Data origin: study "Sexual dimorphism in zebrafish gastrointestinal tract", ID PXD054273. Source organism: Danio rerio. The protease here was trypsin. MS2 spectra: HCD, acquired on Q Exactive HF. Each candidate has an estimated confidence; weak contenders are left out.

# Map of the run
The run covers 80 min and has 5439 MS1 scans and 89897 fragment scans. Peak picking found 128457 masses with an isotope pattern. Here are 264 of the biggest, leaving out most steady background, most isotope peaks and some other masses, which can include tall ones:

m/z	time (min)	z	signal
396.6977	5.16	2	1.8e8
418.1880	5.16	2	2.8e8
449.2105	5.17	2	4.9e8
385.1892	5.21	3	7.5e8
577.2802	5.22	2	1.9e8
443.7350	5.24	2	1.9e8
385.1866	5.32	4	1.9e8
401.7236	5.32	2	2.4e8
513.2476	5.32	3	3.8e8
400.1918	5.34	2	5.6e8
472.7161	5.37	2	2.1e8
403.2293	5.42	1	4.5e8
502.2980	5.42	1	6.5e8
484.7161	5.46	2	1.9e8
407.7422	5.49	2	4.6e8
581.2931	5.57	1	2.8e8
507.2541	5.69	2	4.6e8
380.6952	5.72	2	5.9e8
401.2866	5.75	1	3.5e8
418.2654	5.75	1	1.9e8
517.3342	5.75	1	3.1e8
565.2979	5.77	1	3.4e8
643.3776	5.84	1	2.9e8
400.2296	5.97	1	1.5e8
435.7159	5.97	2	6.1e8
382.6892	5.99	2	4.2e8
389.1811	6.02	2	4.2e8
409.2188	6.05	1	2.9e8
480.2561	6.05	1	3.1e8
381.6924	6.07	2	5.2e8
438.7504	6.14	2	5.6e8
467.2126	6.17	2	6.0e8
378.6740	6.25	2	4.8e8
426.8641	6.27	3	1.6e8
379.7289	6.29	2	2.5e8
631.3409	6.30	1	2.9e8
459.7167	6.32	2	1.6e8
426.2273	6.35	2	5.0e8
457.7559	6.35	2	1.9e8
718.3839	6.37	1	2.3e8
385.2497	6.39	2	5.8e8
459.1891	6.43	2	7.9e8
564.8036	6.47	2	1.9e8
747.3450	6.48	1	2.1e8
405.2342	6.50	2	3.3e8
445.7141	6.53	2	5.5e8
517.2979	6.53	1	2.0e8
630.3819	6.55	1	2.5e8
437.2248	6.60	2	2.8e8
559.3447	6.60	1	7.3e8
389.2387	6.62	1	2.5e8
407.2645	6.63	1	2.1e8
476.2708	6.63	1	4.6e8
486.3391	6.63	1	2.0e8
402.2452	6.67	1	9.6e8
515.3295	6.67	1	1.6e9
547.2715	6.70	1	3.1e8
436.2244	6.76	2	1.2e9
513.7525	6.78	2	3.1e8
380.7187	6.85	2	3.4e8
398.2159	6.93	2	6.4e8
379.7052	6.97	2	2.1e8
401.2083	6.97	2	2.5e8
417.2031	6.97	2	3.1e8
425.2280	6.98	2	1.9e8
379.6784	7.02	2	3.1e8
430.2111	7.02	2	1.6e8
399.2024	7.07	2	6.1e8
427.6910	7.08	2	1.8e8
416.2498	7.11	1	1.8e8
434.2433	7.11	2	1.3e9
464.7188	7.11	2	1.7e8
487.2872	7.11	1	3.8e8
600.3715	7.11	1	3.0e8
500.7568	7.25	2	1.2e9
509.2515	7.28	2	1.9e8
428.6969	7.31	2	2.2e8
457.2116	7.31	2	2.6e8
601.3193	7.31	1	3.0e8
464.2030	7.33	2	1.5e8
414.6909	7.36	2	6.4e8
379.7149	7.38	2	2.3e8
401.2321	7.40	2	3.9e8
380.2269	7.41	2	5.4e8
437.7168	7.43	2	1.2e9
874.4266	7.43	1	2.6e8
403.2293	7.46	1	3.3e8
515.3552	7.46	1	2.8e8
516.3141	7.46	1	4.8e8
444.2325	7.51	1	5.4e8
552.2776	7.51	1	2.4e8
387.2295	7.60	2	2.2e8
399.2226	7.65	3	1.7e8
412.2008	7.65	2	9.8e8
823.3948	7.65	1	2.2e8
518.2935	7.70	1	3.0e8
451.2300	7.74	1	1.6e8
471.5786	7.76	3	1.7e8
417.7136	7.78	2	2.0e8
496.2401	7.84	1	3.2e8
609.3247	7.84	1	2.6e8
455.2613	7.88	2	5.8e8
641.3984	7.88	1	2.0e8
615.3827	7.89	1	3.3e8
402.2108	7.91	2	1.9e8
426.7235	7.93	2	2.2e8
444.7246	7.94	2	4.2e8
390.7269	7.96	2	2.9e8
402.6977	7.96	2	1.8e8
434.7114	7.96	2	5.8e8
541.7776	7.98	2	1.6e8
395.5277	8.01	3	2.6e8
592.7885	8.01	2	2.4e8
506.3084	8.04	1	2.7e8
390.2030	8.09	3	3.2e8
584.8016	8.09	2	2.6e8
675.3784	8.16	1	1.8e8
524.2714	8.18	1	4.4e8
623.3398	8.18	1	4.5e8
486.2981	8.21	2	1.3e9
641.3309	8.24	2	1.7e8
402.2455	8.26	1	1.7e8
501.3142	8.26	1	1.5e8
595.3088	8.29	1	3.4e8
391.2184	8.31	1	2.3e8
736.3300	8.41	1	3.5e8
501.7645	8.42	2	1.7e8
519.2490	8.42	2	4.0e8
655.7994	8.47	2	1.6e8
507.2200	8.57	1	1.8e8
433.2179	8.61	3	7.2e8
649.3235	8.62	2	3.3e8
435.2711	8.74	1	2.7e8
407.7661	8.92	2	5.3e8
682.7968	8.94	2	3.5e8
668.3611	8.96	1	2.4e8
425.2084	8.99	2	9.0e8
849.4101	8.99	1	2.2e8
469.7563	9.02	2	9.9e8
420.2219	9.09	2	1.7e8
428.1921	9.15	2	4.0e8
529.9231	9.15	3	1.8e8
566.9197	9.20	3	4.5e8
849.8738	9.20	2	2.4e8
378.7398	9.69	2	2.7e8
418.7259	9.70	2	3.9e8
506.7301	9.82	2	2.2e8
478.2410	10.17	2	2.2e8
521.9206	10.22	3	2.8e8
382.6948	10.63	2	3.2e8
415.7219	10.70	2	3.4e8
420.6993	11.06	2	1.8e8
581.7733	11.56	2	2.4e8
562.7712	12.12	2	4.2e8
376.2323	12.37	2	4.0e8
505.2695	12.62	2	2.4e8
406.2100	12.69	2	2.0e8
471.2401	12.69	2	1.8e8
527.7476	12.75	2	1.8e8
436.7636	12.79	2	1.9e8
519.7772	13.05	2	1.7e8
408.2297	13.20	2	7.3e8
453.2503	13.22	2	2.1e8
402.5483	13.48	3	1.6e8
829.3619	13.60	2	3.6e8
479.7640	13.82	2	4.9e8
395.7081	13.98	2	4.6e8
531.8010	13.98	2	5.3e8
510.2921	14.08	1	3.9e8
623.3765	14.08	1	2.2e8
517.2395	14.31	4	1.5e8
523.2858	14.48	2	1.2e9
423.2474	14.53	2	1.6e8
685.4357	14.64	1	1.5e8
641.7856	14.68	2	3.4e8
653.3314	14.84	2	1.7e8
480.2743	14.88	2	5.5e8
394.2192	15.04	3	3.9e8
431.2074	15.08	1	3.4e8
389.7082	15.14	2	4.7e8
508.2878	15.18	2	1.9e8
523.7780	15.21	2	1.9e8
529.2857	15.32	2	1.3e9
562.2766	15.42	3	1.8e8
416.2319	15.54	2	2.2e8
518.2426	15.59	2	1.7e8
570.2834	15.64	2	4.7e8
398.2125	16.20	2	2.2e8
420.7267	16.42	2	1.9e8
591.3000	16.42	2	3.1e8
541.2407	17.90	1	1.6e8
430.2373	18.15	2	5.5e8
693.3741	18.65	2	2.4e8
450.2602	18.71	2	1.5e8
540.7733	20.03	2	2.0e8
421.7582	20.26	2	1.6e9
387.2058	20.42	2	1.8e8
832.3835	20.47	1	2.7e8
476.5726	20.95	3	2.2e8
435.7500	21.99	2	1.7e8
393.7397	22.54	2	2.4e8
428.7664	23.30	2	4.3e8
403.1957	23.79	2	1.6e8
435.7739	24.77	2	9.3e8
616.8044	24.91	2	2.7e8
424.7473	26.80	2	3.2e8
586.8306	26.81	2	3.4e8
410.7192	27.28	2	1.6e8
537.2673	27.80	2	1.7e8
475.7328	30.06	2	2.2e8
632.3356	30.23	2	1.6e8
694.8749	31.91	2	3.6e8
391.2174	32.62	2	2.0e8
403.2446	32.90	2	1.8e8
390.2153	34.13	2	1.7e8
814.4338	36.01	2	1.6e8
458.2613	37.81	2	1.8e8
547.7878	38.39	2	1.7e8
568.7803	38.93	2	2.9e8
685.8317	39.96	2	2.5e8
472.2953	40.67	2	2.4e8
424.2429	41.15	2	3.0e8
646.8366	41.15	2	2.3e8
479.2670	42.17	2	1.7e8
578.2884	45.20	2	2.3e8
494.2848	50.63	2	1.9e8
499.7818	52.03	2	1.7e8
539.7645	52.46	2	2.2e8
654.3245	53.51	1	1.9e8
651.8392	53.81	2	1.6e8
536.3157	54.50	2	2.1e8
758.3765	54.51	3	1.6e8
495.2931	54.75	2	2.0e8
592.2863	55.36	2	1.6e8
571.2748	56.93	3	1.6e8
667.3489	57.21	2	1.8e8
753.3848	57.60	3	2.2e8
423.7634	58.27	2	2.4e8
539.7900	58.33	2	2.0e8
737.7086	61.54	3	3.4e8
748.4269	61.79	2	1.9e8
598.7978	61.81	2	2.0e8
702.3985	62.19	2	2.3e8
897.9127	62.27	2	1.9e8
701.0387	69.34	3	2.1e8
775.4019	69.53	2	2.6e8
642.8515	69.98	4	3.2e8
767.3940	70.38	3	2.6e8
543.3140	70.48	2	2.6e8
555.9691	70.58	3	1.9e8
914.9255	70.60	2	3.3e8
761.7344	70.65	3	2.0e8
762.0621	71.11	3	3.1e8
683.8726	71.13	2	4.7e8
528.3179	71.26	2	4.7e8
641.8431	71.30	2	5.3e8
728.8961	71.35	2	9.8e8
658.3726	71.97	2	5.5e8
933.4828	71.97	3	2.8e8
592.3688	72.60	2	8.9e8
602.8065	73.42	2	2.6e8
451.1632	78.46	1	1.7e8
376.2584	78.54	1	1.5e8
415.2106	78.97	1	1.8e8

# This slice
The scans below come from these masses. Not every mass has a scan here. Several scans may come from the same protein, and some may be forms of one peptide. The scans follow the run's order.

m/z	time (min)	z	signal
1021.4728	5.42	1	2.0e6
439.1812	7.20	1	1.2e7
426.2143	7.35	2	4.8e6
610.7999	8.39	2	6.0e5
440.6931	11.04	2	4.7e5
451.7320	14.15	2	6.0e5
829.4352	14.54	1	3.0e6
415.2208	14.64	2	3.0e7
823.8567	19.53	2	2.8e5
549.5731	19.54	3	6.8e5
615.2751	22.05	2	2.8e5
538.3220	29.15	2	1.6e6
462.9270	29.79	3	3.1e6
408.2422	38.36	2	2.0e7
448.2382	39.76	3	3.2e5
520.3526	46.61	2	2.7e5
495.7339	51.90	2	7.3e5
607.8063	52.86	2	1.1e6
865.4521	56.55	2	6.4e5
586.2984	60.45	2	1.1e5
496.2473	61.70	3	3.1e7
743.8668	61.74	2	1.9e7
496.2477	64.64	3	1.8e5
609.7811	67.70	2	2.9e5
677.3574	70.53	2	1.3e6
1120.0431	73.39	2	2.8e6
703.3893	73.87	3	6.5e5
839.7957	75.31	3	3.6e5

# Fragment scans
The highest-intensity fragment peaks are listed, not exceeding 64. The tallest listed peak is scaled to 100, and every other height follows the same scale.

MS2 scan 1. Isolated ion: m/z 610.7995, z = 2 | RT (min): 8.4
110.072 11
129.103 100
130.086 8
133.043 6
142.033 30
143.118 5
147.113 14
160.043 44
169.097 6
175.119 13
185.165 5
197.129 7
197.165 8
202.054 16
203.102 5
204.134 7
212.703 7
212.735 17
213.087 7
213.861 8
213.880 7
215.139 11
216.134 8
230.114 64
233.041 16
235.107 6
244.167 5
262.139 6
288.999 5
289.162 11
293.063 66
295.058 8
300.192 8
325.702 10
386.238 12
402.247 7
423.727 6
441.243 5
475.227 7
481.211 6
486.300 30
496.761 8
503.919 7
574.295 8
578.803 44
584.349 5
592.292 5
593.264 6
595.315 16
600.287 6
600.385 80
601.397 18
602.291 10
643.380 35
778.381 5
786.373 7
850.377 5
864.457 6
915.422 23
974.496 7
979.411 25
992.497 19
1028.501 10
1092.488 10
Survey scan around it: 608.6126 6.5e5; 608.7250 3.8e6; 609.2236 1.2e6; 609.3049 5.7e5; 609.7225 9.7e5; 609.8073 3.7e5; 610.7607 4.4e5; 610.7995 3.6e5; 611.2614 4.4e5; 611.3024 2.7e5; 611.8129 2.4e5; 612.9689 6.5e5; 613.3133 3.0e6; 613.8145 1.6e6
Top candidate: KIEEM(+15.99)VGENR
ID confidence: highly likely, 90%
Annotation: 175.119 -> y1, 289.162 -> y2, 475.227 -> y4, 481.211 -> y8-H2O^2+, 574.295 -> y5, 578.803 -> parent-CH4SO^2+, 602.291 -> parent-NH3^2+, 786.373 -> b7-NH3, 850.377 -> y7, 915.422 -> b8-NH3, 979.411 -> y8, 1028.501 -> y9-CH4SO

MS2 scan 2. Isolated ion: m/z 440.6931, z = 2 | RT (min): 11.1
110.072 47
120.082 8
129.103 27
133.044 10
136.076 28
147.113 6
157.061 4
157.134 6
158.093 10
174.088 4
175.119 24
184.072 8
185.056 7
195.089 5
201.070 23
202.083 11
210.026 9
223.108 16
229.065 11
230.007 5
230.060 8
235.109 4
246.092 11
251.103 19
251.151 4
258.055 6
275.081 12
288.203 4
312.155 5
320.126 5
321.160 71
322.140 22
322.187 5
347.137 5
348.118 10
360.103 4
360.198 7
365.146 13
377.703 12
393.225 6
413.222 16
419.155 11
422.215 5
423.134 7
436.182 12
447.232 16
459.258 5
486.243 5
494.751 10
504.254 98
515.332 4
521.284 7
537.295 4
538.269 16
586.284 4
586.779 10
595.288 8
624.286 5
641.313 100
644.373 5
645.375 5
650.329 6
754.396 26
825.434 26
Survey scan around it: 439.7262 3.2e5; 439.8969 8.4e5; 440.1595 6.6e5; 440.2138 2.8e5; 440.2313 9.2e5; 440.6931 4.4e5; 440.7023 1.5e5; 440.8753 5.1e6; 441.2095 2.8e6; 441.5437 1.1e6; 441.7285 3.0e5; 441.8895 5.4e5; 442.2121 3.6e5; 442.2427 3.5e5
Top candidate: DDEQFAR
ID confidence: highly likely, 90%
Annotation: 120.082 -> imm F, 158.093 -> y1-NH3, 175.119 -> y1, 360.103 -> b3, 393.225 -> y3, 504.254 -> y4-NH3, 521.284 -> y4, 650.329 -> y5
Likely co-fragmented peptide: MNSYAIHGSGAGR (3+, m/z 440.87): 246.092 -> b2, 360.198 -> y4, 447.232 -> y5, 641.313 -> y7, 754.396 -> y8, 825.434 -> y9

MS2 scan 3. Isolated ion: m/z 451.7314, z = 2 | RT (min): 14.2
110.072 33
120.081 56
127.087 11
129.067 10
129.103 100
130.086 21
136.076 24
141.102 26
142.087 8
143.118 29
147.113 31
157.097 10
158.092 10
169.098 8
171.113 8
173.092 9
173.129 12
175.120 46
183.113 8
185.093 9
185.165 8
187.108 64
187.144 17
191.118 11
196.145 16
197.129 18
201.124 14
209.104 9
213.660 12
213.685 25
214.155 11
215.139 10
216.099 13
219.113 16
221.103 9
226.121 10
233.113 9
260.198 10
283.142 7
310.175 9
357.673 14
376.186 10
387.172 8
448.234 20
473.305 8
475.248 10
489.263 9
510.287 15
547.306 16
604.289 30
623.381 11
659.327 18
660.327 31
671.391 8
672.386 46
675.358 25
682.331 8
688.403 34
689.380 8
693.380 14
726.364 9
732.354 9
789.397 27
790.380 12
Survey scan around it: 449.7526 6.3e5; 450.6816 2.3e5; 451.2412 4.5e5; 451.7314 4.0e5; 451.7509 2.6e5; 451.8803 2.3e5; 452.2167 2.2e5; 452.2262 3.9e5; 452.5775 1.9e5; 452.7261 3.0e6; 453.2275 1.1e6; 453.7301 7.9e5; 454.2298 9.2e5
Top candidate: unassigned

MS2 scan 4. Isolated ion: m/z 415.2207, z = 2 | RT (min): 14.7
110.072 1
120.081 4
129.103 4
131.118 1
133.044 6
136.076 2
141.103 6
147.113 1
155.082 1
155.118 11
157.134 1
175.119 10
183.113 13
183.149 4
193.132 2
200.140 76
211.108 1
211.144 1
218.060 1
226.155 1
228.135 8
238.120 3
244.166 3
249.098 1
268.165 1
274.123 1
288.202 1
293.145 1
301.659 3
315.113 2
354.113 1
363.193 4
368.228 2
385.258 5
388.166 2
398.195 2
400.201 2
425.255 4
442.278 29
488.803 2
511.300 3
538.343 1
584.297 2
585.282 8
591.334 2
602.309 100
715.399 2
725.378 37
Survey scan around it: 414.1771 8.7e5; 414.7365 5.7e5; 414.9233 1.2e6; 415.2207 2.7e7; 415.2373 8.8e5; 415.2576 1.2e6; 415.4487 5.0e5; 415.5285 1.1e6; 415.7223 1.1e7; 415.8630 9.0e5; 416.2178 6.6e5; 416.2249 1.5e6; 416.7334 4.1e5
Top candidate: NIC(+57.02)GPLR
ID confidence: almost certain, 99%
Annotation: 133.044 -> imm C(cam), 155.082 -> int. GP, 175.119 -> y1, 183.149 -> int. PL-CO, 200.140 -> a2, 211.108 -> b2-NH3, 211.144 -> int. PL, 218.060 -> int. C(+57.02)G, 228.135 -> b2, 268.165 -> int. GPL, 274.123 -> int. IC(+57.02), 288.202 -> y2, 293.145 -> y5-NH3^2+, 301.659 -> y5^2+, 315.113 -> int. C(+57.02)GP, 368.228 -> y3-NH3, 385.258 -> y3, 388.166 -> b3, 425.255 -> y4-NH3, 442.278 -> y4, 585.282 -> y5-NH3, 602.309 -> y5, 715.399 -> y6

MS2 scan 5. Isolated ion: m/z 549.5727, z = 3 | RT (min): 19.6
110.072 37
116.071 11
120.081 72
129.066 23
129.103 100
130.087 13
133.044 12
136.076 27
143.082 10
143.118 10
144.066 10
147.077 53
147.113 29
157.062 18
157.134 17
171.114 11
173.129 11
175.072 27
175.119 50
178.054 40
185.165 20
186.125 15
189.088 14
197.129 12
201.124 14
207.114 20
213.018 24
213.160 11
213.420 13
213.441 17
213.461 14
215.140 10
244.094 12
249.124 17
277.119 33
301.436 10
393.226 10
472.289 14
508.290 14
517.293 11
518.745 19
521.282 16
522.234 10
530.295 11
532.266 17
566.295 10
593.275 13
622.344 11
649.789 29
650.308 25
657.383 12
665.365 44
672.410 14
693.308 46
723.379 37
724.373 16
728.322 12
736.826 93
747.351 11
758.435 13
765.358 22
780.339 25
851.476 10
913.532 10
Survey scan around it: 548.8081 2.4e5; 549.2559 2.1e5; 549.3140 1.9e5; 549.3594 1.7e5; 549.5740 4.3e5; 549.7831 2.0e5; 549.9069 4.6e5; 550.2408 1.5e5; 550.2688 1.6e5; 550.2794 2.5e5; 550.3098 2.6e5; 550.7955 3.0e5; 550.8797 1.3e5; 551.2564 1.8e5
Compared with scan 2, the neutral mass is about 766.32 Da heavier. Recurring here: scan 2's y1, y3 and y4.
Top candidate: SSSSFDRDDEQFAR
ID confidence: almost certain, 99%
Annotation: 120.081 -> imm F, 147.077 -> a2, 157.062 -> b2-H2O, 175.072 -> b2, 175.119 -> y1, 244.094 -> b3-H2O, 393.226 -> y3, 518.745 -> y8^2+, 521.282 -> y4, 649.789 -> y10^2+, 693.308 -> y11^2+, 736.826 -> y12^2+, 747.351 -> y6-H2O, 765.358 -> y6, 780.339 -> y13^2+

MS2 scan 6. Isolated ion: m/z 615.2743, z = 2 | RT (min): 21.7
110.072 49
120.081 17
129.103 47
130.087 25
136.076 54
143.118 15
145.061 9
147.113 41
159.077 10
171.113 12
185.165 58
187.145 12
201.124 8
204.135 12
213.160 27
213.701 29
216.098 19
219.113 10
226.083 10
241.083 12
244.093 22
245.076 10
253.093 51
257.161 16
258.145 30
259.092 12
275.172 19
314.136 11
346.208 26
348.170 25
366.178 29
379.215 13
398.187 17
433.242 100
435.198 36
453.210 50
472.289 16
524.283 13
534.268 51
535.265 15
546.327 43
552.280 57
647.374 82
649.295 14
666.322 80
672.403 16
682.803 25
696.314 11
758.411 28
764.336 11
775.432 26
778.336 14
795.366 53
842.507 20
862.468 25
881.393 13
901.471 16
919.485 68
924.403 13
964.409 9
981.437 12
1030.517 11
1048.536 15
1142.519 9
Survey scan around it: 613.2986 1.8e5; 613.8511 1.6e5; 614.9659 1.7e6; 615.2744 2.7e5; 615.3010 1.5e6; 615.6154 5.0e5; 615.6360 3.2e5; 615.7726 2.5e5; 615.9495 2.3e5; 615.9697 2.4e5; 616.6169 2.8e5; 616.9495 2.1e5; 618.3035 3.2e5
Top candidate: unknown
Some peaks fit a peptide that may have been co-isolated: HDLSVNEEGSQTISAQK (3+, m/z 614.97): 147.113 -> y1, 253.093 -> b2, 275.172 -> y2, 346.208 -> y3, 366.178 -> b3, 433.242 -> y4, 453.210 -> b4, 546.327 -> y5, 552.280 -> b5, 647.374 -> y6, 666.322 -> b6, 775.432 -> y7, 795.366 -> b7, 862.468 -> y8, 919.485 -> y9, 924.403 -> b8

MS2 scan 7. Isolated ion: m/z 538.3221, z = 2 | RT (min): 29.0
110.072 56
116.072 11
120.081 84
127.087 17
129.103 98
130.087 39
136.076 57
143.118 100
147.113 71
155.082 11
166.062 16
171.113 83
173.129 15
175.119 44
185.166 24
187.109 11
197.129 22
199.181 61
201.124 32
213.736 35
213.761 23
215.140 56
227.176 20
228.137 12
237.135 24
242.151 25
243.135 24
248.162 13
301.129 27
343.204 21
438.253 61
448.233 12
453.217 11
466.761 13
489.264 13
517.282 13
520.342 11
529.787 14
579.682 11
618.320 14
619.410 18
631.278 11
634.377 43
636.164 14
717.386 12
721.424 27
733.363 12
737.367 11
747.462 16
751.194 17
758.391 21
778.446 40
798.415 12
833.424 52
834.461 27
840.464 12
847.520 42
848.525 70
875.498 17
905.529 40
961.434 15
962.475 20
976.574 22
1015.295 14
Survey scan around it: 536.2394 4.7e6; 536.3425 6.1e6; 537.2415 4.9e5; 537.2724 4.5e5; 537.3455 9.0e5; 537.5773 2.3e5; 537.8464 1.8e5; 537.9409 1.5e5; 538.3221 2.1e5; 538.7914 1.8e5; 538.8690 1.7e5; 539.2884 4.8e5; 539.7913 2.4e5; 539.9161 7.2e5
Top candidate: VAGIFRVSAR
ID confidence: highly likely, 90%
Annotation: 120.081 -> imm F, 143.118 -> a2, 171.113 -> b2, 175.119 -> y1, 228.137 -> b3, 242.151 -> int. AGI, 848.525 -> y7, 905.529 -> y8, 976.574 -> y9

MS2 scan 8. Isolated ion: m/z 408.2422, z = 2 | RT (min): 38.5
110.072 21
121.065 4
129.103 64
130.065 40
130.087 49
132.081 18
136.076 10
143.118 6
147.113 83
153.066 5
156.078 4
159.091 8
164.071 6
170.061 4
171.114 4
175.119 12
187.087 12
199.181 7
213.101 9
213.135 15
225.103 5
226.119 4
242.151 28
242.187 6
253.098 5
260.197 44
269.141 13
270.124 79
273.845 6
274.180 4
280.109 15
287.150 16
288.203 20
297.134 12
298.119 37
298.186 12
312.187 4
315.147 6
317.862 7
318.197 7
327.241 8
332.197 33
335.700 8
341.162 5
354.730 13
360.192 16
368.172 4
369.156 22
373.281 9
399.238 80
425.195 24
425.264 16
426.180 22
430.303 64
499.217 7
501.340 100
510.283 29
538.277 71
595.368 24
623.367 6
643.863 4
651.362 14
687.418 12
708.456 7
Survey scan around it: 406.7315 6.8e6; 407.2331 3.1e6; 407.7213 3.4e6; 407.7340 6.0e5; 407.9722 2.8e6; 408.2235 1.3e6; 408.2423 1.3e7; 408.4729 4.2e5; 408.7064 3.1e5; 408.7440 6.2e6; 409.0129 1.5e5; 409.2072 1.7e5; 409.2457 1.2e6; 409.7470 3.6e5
Top candidate: QWAGLIK
ID confidence: almost certain, 99%
Annotation: 129.103 -> y1-H2O, 130.087 -> y1-NH3, 143.118 -> int. GL-CO, 147.113 -> y1, 159.091 -> imm W, 171.114 -> int. GL, 242.151 -> int. AGL, 242.187 -> y2-H2O, 260.197 -> y2, 287.150 -> a2, 297.134 -> b2-H2O, 298.119 -> b2-NH3, 315.147 -> b2, 335.700 -> y6-NH3^2+, 368.172 -> b3-H2O, 369.156 -> b3-NH3, 373.281 -> y3, 399.238 -> parent-H2O^2+, 425.195 -> b4-H2O, 426.180 -> b4-NH3, 430.303 -> y4, 501.340 -> y5, 538.277 -> b5-H2O, 651.362 -> b6-H2O, 687.418 -> y6

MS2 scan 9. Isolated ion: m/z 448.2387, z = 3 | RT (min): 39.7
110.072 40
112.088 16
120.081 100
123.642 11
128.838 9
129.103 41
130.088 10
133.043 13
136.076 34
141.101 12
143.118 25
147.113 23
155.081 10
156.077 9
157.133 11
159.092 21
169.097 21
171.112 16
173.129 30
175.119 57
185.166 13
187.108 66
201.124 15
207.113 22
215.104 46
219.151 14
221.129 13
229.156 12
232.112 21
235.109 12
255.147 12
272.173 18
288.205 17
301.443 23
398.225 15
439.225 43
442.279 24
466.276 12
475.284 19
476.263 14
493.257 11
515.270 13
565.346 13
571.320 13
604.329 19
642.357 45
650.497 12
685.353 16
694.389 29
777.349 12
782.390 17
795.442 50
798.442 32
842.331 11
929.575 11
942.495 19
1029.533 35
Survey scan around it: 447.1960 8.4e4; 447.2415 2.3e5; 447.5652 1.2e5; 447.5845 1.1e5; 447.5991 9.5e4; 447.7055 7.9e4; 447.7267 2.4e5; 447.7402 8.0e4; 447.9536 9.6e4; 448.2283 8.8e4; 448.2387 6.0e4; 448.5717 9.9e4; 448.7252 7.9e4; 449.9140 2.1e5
Top candidate: VDVSFTEVYRK
ID confidence: almost certain, 99%
Annotation: 112.088 -> imm R-NH3, 120.081 -> imm F, 129.103 -> y1-H2O, 130.088 -> y1-NH3, 136.076 -> imm Y, 147.113 -> y1, 187.108 -> a2, 215.104 -> b2, 398.225 -> y6^2+, 466.276 -> y3, 515.270 -> y8^2+, 565.346 -> y4, 694.389 -> y5, 795.442 -> y6, 942.495 -> y7, 1029.533 -> y8

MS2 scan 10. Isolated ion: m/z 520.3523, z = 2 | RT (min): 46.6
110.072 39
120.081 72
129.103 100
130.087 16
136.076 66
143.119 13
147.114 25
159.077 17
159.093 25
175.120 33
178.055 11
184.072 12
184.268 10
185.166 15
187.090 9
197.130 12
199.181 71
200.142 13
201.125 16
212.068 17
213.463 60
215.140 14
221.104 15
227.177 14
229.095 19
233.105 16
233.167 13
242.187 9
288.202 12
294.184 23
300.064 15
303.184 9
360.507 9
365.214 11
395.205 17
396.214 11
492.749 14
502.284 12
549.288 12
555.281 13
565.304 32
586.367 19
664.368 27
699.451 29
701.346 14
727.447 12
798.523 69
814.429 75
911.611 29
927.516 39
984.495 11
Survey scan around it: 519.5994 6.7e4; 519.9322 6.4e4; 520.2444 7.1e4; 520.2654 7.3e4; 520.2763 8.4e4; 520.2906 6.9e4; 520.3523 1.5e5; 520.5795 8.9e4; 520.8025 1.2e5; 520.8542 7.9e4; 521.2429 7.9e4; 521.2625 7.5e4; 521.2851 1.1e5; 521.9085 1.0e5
Top candidate: KLVLQLGLR
ID confidence: almost certain, 99%
Annotation: 175.120 -> y1, 242.187 -> b2, 288.202 -> y2, 586.367 -> y5, 699.451 -> y6, 798.523 -> y7, 911.611 -> y8

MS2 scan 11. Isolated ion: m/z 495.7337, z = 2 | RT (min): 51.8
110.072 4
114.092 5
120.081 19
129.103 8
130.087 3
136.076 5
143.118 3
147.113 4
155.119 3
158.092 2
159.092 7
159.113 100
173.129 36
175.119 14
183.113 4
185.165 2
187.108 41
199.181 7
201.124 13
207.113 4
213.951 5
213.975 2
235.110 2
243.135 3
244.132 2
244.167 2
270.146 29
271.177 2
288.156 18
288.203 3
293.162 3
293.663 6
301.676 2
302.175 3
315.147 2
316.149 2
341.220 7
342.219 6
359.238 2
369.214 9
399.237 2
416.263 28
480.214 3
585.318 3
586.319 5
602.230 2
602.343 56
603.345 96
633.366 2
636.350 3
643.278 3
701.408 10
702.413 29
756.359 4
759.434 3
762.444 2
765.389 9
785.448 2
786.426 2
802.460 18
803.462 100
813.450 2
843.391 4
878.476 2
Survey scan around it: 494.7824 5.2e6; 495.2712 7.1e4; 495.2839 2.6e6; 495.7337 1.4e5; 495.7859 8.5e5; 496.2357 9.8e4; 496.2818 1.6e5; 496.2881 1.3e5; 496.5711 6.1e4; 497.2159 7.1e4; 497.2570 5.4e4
Top candidate: FSLYDMSK
ID confidence: more likely than not, 80%
Other possibilities: none of these (less likely, 20%)
Annotation: 120.081 -> imm F, 129.103 -> y1-H2O, 130.087 -> y1-NH3, 136.076 -> imm Y, 147.113 -> y1, 207.113 -> a2, 235.110 -> b2, 480.214 -> y4, 643.278 -> y5, 756.359 -> y6, 843.391 -> y7

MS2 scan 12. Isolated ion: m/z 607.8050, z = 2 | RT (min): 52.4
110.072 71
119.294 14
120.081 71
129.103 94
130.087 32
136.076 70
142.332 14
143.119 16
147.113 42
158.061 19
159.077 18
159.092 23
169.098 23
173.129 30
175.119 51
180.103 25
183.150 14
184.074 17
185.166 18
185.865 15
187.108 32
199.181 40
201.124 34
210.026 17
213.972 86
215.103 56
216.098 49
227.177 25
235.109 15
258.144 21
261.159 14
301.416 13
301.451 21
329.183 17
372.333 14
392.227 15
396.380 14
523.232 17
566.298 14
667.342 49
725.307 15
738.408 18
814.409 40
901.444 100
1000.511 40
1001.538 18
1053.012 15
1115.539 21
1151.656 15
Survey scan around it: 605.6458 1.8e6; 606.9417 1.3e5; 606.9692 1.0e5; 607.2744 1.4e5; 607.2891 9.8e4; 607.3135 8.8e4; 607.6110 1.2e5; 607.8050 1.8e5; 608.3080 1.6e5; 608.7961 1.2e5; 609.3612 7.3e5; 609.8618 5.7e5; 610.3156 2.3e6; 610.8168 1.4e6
Against scan 9, this peptide measures about 128.10 Da lighter. The peaks in common include that scan's b2. Shifted by that mass: that scan's y5 to 566.298 (y4 here), y6 to 667.342 (y5 here), y7 to 814.409 (y6 here), y8 to 901.444 (y7 here).
Top candidate: VDVSFTEVYR
ID confidence: almost certain, 99%
Annotation: 120.081 -> imm F, 136.076 -> imm Y, 175.119 -> y1, 187.108 -> a2, 215.103 -> b2, 566.298 -> y4, 667.342 -> y5, 814.409 -> y6, 901.444 -> y7, 1000.511 -> y8, 1115.539 -> y9

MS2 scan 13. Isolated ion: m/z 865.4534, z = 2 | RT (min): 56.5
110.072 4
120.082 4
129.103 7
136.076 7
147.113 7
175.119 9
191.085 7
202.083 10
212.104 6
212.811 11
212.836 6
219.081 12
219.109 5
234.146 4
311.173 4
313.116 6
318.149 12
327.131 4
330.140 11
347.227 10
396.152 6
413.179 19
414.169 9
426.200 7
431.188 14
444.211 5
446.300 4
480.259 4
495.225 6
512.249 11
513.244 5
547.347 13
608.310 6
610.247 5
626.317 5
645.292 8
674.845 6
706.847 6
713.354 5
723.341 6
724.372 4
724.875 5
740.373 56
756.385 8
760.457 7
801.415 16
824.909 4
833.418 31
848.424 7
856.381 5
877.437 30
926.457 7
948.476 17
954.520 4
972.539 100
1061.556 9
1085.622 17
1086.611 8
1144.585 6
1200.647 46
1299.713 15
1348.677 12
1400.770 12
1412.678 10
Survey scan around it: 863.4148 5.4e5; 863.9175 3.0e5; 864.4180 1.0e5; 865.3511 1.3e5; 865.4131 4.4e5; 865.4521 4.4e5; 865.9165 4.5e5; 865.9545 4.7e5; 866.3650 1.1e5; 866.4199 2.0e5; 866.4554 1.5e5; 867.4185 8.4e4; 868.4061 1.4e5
Top candidate: SNQTVDIPDNVTVSLK
ID confidence: almost certain, 99%
Annotation: 129.103 -> y1-H2O, 147.113 -> y1, 202.083 -> b2, 313.116 -> b3-NH3, 327.131 -> int. PDN, 330.140 -> b3, 347.227 -> y3, 413.179 -> b4-H2O, 414.169 -> b4-NH3, 426.200 -> int. PDNV, 431.188 -> b4, 444.211 -> int. QTVD, 446.300 -> y4, 512.249 -> b5-H2O, 547.347 -> y5, 626.317 -> int. PDNVTV, 645.292 -> b6, 760.457 -> y7, 954.520 -> y9-H2O, 972.539 -> y9, 1085.622 -> y10, 1200.647 -> y11, 1299.713 -> y12, 1400.770 -> y13

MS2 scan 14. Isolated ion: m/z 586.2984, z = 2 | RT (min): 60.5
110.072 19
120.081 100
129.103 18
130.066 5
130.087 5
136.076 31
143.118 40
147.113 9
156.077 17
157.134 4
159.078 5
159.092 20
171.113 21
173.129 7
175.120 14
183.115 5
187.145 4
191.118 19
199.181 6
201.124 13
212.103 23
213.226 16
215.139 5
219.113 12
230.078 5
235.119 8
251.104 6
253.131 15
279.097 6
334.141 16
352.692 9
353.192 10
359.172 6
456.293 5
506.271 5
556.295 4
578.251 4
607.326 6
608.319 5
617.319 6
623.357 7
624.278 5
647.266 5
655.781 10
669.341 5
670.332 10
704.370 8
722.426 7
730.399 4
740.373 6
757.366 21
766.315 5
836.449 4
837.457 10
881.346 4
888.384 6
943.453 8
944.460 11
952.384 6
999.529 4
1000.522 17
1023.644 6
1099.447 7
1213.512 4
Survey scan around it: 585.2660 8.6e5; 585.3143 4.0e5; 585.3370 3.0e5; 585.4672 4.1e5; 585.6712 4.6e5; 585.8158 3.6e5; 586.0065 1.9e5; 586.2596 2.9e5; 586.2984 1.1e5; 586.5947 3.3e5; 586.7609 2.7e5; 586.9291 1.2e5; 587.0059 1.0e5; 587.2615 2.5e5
Top candidate: unidentified

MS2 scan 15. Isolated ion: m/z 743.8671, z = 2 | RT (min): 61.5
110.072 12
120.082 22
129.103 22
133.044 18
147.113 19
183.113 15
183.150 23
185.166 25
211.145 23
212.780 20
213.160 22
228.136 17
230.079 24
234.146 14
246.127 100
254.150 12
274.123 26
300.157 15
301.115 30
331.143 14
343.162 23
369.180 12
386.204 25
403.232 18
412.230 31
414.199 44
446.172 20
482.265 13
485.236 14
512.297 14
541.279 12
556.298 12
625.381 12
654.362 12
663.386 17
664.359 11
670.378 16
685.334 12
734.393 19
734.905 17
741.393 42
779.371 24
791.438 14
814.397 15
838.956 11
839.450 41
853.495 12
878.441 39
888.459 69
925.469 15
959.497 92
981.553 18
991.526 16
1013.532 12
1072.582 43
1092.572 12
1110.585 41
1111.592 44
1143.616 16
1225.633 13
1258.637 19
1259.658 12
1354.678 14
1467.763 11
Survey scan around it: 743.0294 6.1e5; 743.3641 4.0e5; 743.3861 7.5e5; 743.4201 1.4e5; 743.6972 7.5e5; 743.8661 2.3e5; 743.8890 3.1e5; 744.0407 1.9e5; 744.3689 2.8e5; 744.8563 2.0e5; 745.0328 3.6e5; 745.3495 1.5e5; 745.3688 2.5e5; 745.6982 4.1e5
Top candidate: DNFEQEVIHLSR
ID confidence: highly likely, 85%
Other possibilities: none of these (less likely, 15%)
Annotation: 110.072 -> imm H, 120.082 -> imm F, 230.079 -> b2, 512.297 -> y4, 625.381 -> y5, 853.495 -> y7, 981.553 -> y8, 1354.678 -> y11-NH3

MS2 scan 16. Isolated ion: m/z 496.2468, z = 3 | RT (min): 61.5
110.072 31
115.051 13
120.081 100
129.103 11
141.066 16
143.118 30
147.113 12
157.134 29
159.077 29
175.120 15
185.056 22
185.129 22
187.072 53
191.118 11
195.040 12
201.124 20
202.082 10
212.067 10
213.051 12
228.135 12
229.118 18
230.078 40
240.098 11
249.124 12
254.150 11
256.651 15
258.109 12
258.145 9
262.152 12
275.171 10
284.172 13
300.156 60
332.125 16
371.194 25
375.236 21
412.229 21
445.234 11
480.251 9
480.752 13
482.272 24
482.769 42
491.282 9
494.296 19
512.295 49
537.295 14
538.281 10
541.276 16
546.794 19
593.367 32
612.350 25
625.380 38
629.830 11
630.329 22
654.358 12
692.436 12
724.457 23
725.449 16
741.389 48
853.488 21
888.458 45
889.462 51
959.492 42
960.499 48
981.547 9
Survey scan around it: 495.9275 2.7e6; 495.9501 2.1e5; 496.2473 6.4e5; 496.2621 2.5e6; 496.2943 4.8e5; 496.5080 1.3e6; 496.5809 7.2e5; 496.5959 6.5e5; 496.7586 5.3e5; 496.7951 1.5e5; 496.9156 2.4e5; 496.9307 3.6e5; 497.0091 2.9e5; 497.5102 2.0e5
Same neutral mass as scan 15, at another charge and at about the same time. Shared peaks include that scan's b2, y4, y5, y7 and y8.
Top candidate: DNFEQEVIHLSR
ID confidence: almost certain, 99%
Annotation: 110.072 -> imm H, 120.081 -> imm F, 175.120 -> y1, 202.082 -> a2, 212.067 -> b2-H2O, 213.051 -> b2-NH3, 230.078 -> b2, 256.651 -> y4^2+, 262.152 -> y2, 375.236 -> y3, 482.272 -> y8-H2O^2+, 482.769 -> y8-NH3^2+, 491.282 -> y8^2+, 512.295 -> y4, 546.794 -> y9-H2O^2+, 625.380 -> y5, 853.488 -> y7, 981.547 -> y8

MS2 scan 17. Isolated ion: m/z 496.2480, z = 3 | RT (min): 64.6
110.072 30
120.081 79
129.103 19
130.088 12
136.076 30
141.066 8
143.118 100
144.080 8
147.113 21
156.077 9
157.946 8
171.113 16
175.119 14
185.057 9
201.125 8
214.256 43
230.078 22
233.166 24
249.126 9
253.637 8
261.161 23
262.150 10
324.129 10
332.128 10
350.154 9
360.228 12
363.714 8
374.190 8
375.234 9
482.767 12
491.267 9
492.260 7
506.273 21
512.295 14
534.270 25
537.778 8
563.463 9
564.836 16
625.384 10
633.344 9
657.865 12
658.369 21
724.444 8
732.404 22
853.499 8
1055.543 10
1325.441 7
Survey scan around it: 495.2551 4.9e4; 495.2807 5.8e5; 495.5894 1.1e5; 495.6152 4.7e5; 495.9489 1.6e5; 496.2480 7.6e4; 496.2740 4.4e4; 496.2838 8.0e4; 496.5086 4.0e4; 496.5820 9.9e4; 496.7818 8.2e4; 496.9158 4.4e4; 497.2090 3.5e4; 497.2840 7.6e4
The same neutral mass as scan 15, at another charge, but 3 min later. Recurring here: scan 15's b2, y4, y5 and y7.
Top candidate: DNFEQEVIHLSR
ID confidence: almost certain, 99%
Annotation: 110.072 -> imm H, 120.081 -> imm F, 175.119 -> y1, 230.078 -> b2, 262.150 -> y2, 375.234 -> y3, 482.767 -> y8-NH3^2+, 512.295 -> y4, 625.384 -> y5, 724.444 -> y6, 853.499 -> y7

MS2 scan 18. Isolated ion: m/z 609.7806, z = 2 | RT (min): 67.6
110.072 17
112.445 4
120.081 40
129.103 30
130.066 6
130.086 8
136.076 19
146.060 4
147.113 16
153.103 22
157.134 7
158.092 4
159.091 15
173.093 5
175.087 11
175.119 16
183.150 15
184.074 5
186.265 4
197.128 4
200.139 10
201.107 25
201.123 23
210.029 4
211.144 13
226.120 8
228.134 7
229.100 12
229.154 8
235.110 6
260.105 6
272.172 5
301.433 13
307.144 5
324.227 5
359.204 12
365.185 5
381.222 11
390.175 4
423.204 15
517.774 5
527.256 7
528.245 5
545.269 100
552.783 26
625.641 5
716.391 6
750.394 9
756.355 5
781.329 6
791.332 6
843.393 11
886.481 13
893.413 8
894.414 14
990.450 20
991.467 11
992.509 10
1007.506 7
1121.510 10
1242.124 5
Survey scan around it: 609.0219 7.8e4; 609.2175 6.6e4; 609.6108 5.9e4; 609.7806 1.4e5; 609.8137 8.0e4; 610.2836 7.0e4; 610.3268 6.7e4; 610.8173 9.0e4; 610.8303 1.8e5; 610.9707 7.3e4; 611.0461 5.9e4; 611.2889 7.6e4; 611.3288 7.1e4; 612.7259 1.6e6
Top candidate: PMFSLYDMSK
ID confidence: highly likely, 95%
Annotation: 120.081 -> imm F, 129.103 -> y1-H2O, 130.086 -> y1-NH3, 136.076 -> imm Y, 147.113 -> y1, 201.107 -> a2, 229.100 -> b2, 365.185 -> y3, 756.355 -> y6, 843.393 -> y7, 990.450 -> y8, 1121.510 -> y9

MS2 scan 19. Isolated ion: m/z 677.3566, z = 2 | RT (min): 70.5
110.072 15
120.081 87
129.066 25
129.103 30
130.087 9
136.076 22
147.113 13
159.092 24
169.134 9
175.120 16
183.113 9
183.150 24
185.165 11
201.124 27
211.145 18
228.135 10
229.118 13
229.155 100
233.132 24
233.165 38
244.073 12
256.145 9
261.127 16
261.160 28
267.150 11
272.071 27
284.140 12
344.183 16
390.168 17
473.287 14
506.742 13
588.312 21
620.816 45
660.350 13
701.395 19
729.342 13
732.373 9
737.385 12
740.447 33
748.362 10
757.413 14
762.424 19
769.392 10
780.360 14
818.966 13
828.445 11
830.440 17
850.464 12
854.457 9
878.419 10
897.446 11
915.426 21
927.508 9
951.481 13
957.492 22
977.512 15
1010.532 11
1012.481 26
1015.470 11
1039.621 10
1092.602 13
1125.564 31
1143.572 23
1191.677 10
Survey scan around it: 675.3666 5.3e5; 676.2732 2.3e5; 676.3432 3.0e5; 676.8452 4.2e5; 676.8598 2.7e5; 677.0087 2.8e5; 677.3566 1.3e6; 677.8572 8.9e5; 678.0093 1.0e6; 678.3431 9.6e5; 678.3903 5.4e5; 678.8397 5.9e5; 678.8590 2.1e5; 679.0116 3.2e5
Top candidate: LPWEDKLQDPL
ID confidence: almost certain, 99%
Annotation: 159.092 -> imm W, 183.150 -> a2, 211.145 -> b2, 229.155 -> y2, 344.183 -> y3, 620.816 -> y10^2+, 769.392 -> b6, 828.445 -> y7, 957.492 -> y8, 1010.532 -> b8, 1125.564 -> b9, 1143.572 -> y9

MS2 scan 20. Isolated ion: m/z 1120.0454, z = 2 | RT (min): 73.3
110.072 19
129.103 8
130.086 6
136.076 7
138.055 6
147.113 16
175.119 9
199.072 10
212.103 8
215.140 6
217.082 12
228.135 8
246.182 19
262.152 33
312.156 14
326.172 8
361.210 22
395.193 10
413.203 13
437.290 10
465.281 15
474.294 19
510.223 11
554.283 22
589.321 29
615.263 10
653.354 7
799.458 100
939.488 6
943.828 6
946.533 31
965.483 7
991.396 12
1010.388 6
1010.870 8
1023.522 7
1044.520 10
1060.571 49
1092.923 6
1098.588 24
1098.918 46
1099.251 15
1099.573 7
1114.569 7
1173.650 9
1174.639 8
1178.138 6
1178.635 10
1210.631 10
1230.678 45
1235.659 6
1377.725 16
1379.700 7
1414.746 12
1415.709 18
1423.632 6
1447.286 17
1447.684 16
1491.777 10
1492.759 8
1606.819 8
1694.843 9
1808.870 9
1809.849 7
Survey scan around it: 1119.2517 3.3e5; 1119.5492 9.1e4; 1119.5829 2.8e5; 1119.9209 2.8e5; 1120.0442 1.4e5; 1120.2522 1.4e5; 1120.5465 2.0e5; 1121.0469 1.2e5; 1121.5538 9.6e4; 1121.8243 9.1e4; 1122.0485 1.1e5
Top candidate: ESLTDSDNFGINFPIDLDVK
ID confidence: almost certain, 99%
Annotation: 129.103 -> y1-H2O, 130.086 -> y1-NH3, 147.113 -> y1, 199.072 -> b2-H2O, 215.140 -> int. LT, 217.082 -> b2, 228.135 -> int. IN, 246.182 -> y2, 312.156 -> b3-H2O, 326.172 -> int. PID, 361.210 -> y3, 413.203 -> b4-H2O, 474.294 -> y4, 554.283 -> int. PIDLD, 589.321 -> y5, 615.263 -> b6-H2O, 653.354 -> int. PIDLDV, 799.458 -> y7, 946.533 -> y8, 991.396 -> b9-H2O, 1060.571 -> y9, 1173.650 -> y10, 1230.678 -> y11, 1377.725 -> y12, 1491.777 -> y13, 1606.819 -> y14, 1808.870 -> y16

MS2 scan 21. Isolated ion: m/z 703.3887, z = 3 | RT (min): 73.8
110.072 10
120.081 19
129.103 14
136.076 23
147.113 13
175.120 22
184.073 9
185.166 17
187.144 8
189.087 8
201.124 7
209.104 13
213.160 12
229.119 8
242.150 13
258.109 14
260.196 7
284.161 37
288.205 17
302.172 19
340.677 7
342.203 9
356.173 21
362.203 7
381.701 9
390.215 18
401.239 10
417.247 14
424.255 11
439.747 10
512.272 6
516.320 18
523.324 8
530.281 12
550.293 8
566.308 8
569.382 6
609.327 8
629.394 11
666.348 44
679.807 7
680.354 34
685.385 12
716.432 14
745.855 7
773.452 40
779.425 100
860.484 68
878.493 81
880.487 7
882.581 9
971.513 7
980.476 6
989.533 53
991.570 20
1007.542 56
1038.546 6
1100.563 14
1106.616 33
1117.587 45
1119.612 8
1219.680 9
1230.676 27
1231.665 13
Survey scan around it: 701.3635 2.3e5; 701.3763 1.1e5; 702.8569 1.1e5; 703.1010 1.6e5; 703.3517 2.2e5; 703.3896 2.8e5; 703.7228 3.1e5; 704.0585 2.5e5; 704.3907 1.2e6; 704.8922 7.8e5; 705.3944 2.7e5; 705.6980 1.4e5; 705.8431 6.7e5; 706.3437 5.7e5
Top candidate: AHFPINVVIQESGSLVEIR
ID confidence: almost certain, 99%
Annotation: 110.072 -> imm H, 120.081 -> imm F, 175.120 -> y1, 185.166 -> int. VI-CO, 201.124 -> int. SL, 209.104 -> b2, 213.160 -> int. VI, 229.119 -> int. VE, 242.150 -> int. IQ, 258.109 -> int. QE, 288.205 -> y2, 340.677 -> b6^2+, 342.203 -> int. LVE, 356.173 -> b3, 381.701 -> b7-NH3^2+, 390.215 -> b7^2+, 417.247 -> y3, 424.255 -> int. PINV, 439.747 -> b8^2+, 516.320 -> y4, 523.324 -> int. PINVV, 550.293 -> y10-H2O^2+, 566.308 -> b5, 629.394 -> y5, 680.354 -> b6, 716.432 -> y6, 773.452 -> y7, 779.425 -> b7, 860.484 -> y8, 878.493 -> b8, 971.513 -> y9-H2O, 989.533 -> y9, 991.570 -> b9, 1100.563 -> y10-NH3, 1117.587 -> y10, 1119.612 -> b10, 1230.676 -> y11, 1231.665 -> b11-NH3

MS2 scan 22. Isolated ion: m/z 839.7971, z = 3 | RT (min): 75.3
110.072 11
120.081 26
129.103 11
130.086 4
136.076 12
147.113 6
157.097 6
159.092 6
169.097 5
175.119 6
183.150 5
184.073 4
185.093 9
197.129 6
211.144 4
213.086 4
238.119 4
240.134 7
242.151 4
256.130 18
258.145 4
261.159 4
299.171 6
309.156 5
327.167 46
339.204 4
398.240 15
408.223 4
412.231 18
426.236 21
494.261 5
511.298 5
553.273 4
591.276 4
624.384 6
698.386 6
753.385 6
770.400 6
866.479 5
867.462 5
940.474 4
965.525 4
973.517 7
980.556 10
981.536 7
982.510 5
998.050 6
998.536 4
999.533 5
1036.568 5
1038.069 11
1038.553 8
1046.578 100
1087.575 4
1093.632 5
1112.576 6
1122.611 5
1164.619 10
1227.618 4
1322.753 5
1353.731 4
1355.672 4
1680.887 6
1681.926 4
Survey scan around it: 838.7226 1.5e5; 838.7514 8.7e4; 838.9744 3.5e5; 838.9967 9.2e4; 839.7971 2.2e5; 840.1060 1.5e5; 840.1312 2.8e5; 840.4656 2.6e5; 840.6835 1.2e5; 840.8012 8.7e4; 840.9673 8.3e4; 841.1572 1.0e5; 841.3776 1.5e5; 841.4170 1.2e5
Top candidate: SPAAVPPGLEYLTQIDQILVHQK
ID confidence: almost certain, 99%
Annotation: 110.072 -> imm H, 129.103 -> y1-H2O, 130.086 -> y1-NH3, 136.076 -> imm Y, 147.113 -> y1, 157.097 -> a2, 169.097 -> int. PA, 185.093 -> b2, 197.129 -> int. VP, 238.119 -> b3-H2O, 240.134 -> int. PAA, 242.151 -> int. QI, 256.130 -> b3, 258.145 -> y2-NH3, 299.171 -> a4, 309.156 -> b4-H2O, 327.167 -> b4, 339.204 -> int. PAAV, 398.240 -> a5, 408.223 -> b5-H2O, 412.231 -> y3, 426.236 -> b5, 494.261 -> int. PPGLE, 511.298 -> y4, 624.384 -> y5, 980.556 -> y8, 998.050 -> y17^2+, 1038.069 -> y18-NH3^2+, 1046.578 -> y18^2+, 1093.632 -> y9, 1322.753 -> y11

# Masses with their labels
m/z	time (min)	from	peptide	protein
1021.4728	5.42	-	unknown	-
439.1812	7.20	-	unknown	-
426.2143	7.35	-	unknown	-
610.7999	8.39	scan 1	KIEEM(+15.99)VGENR	si:dkey-23k10.5
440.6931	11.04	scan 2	DDEQFAR	pttg1ip2
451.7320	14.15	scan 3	unknown	-
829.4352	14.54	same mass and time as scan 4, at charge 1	NIC(+57.02)GPLR	plscr3a
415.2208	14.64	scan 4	NIC(+57.02)GPLR	plscr3a
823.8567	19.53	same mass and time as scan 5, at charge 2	SSSSFDRDDEQFAR	pttg1ip2
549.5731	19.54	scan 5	SSSSFDRDDEQFAR	pttg1ip2
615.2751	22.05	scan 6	unknown	-
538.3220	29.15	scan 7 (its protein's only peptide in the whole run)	VAGIFRVSAR	sorcs3b (rests on one peptide)
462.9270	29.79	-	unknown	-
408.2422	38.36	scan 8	QWAGLIK	plscr3a
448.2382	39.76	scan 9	VDVSFTEVYRK	si:dkey-23k10.5
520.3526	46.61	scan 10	KLVLQLGLR	vrk1
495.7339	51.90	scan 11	FSLYDMSK (uncertain)	plscr3a, if the peptide is right
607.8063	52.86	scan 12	VDVSFTEVYR	si:dkey-23k10.5
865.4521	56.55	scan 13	SNQTVDIPDNVTVSLK	rpl9
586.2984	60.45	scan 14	unknown	-
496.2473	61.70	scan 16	DNFEQEVIHLSR	plscr3a
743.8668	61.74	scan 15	DNFEQEVIHLSR	plscr3a
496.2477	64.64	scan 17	DNFEQEVIHLSR	plscr3a
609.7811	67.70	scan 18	PMFSLYDMSK	plscr3a
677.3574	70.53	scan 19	LPWEDKLQDPL	vrk1
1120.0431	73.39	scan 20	ESLTDSDNFGINFPIDLDVK	plscr3a
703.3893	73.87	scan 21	AHFPINVVIQESGSLVEIR	rpl9
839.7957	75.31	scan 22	SPAAVPPGLEYLTQIDQILVHQK	plscr3a

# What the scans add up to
- Scans 1, 9 and 12: 3 peptides of GTPase IMAP family member 8 isoform X1 (si:dkey-23k10.5, A0A8M3ASZ0). These scans cover residues 343-353 and 662-671 of its 749 residues.
- Scans 2 and 5: 2 peptides of Pituitary tumor-transforming gene 1 protein-interacting protein (pttg1ip2, A0A8M9PNF1). These scans cover residues 125-138 of its 181 residues.
- Scans 4, 8, 15, 16, 17, 18, 20 and 22: 6 peptides of Phospholipid scramblase (plscr3a, A2BEN3). These scans cover residues 7-29, 68-74, 82-93, 131-140 and 177-203 of its 234 residues. Scan 11 may belong here too.
- Scans 10 and 19: 2 peptides of Serine/threonine-protein kinase VRK1 (vrk1, Q7ZUS1). These scans cover residues 153-161 and 260-270 of its 425 residues.
- Scans 13 and 21: 2 peptides of Large ribosomal subunit protein uL6 (rpl9, Q6DRM3). These scans cover residues 6-21 and 97-115 of its 193 residues.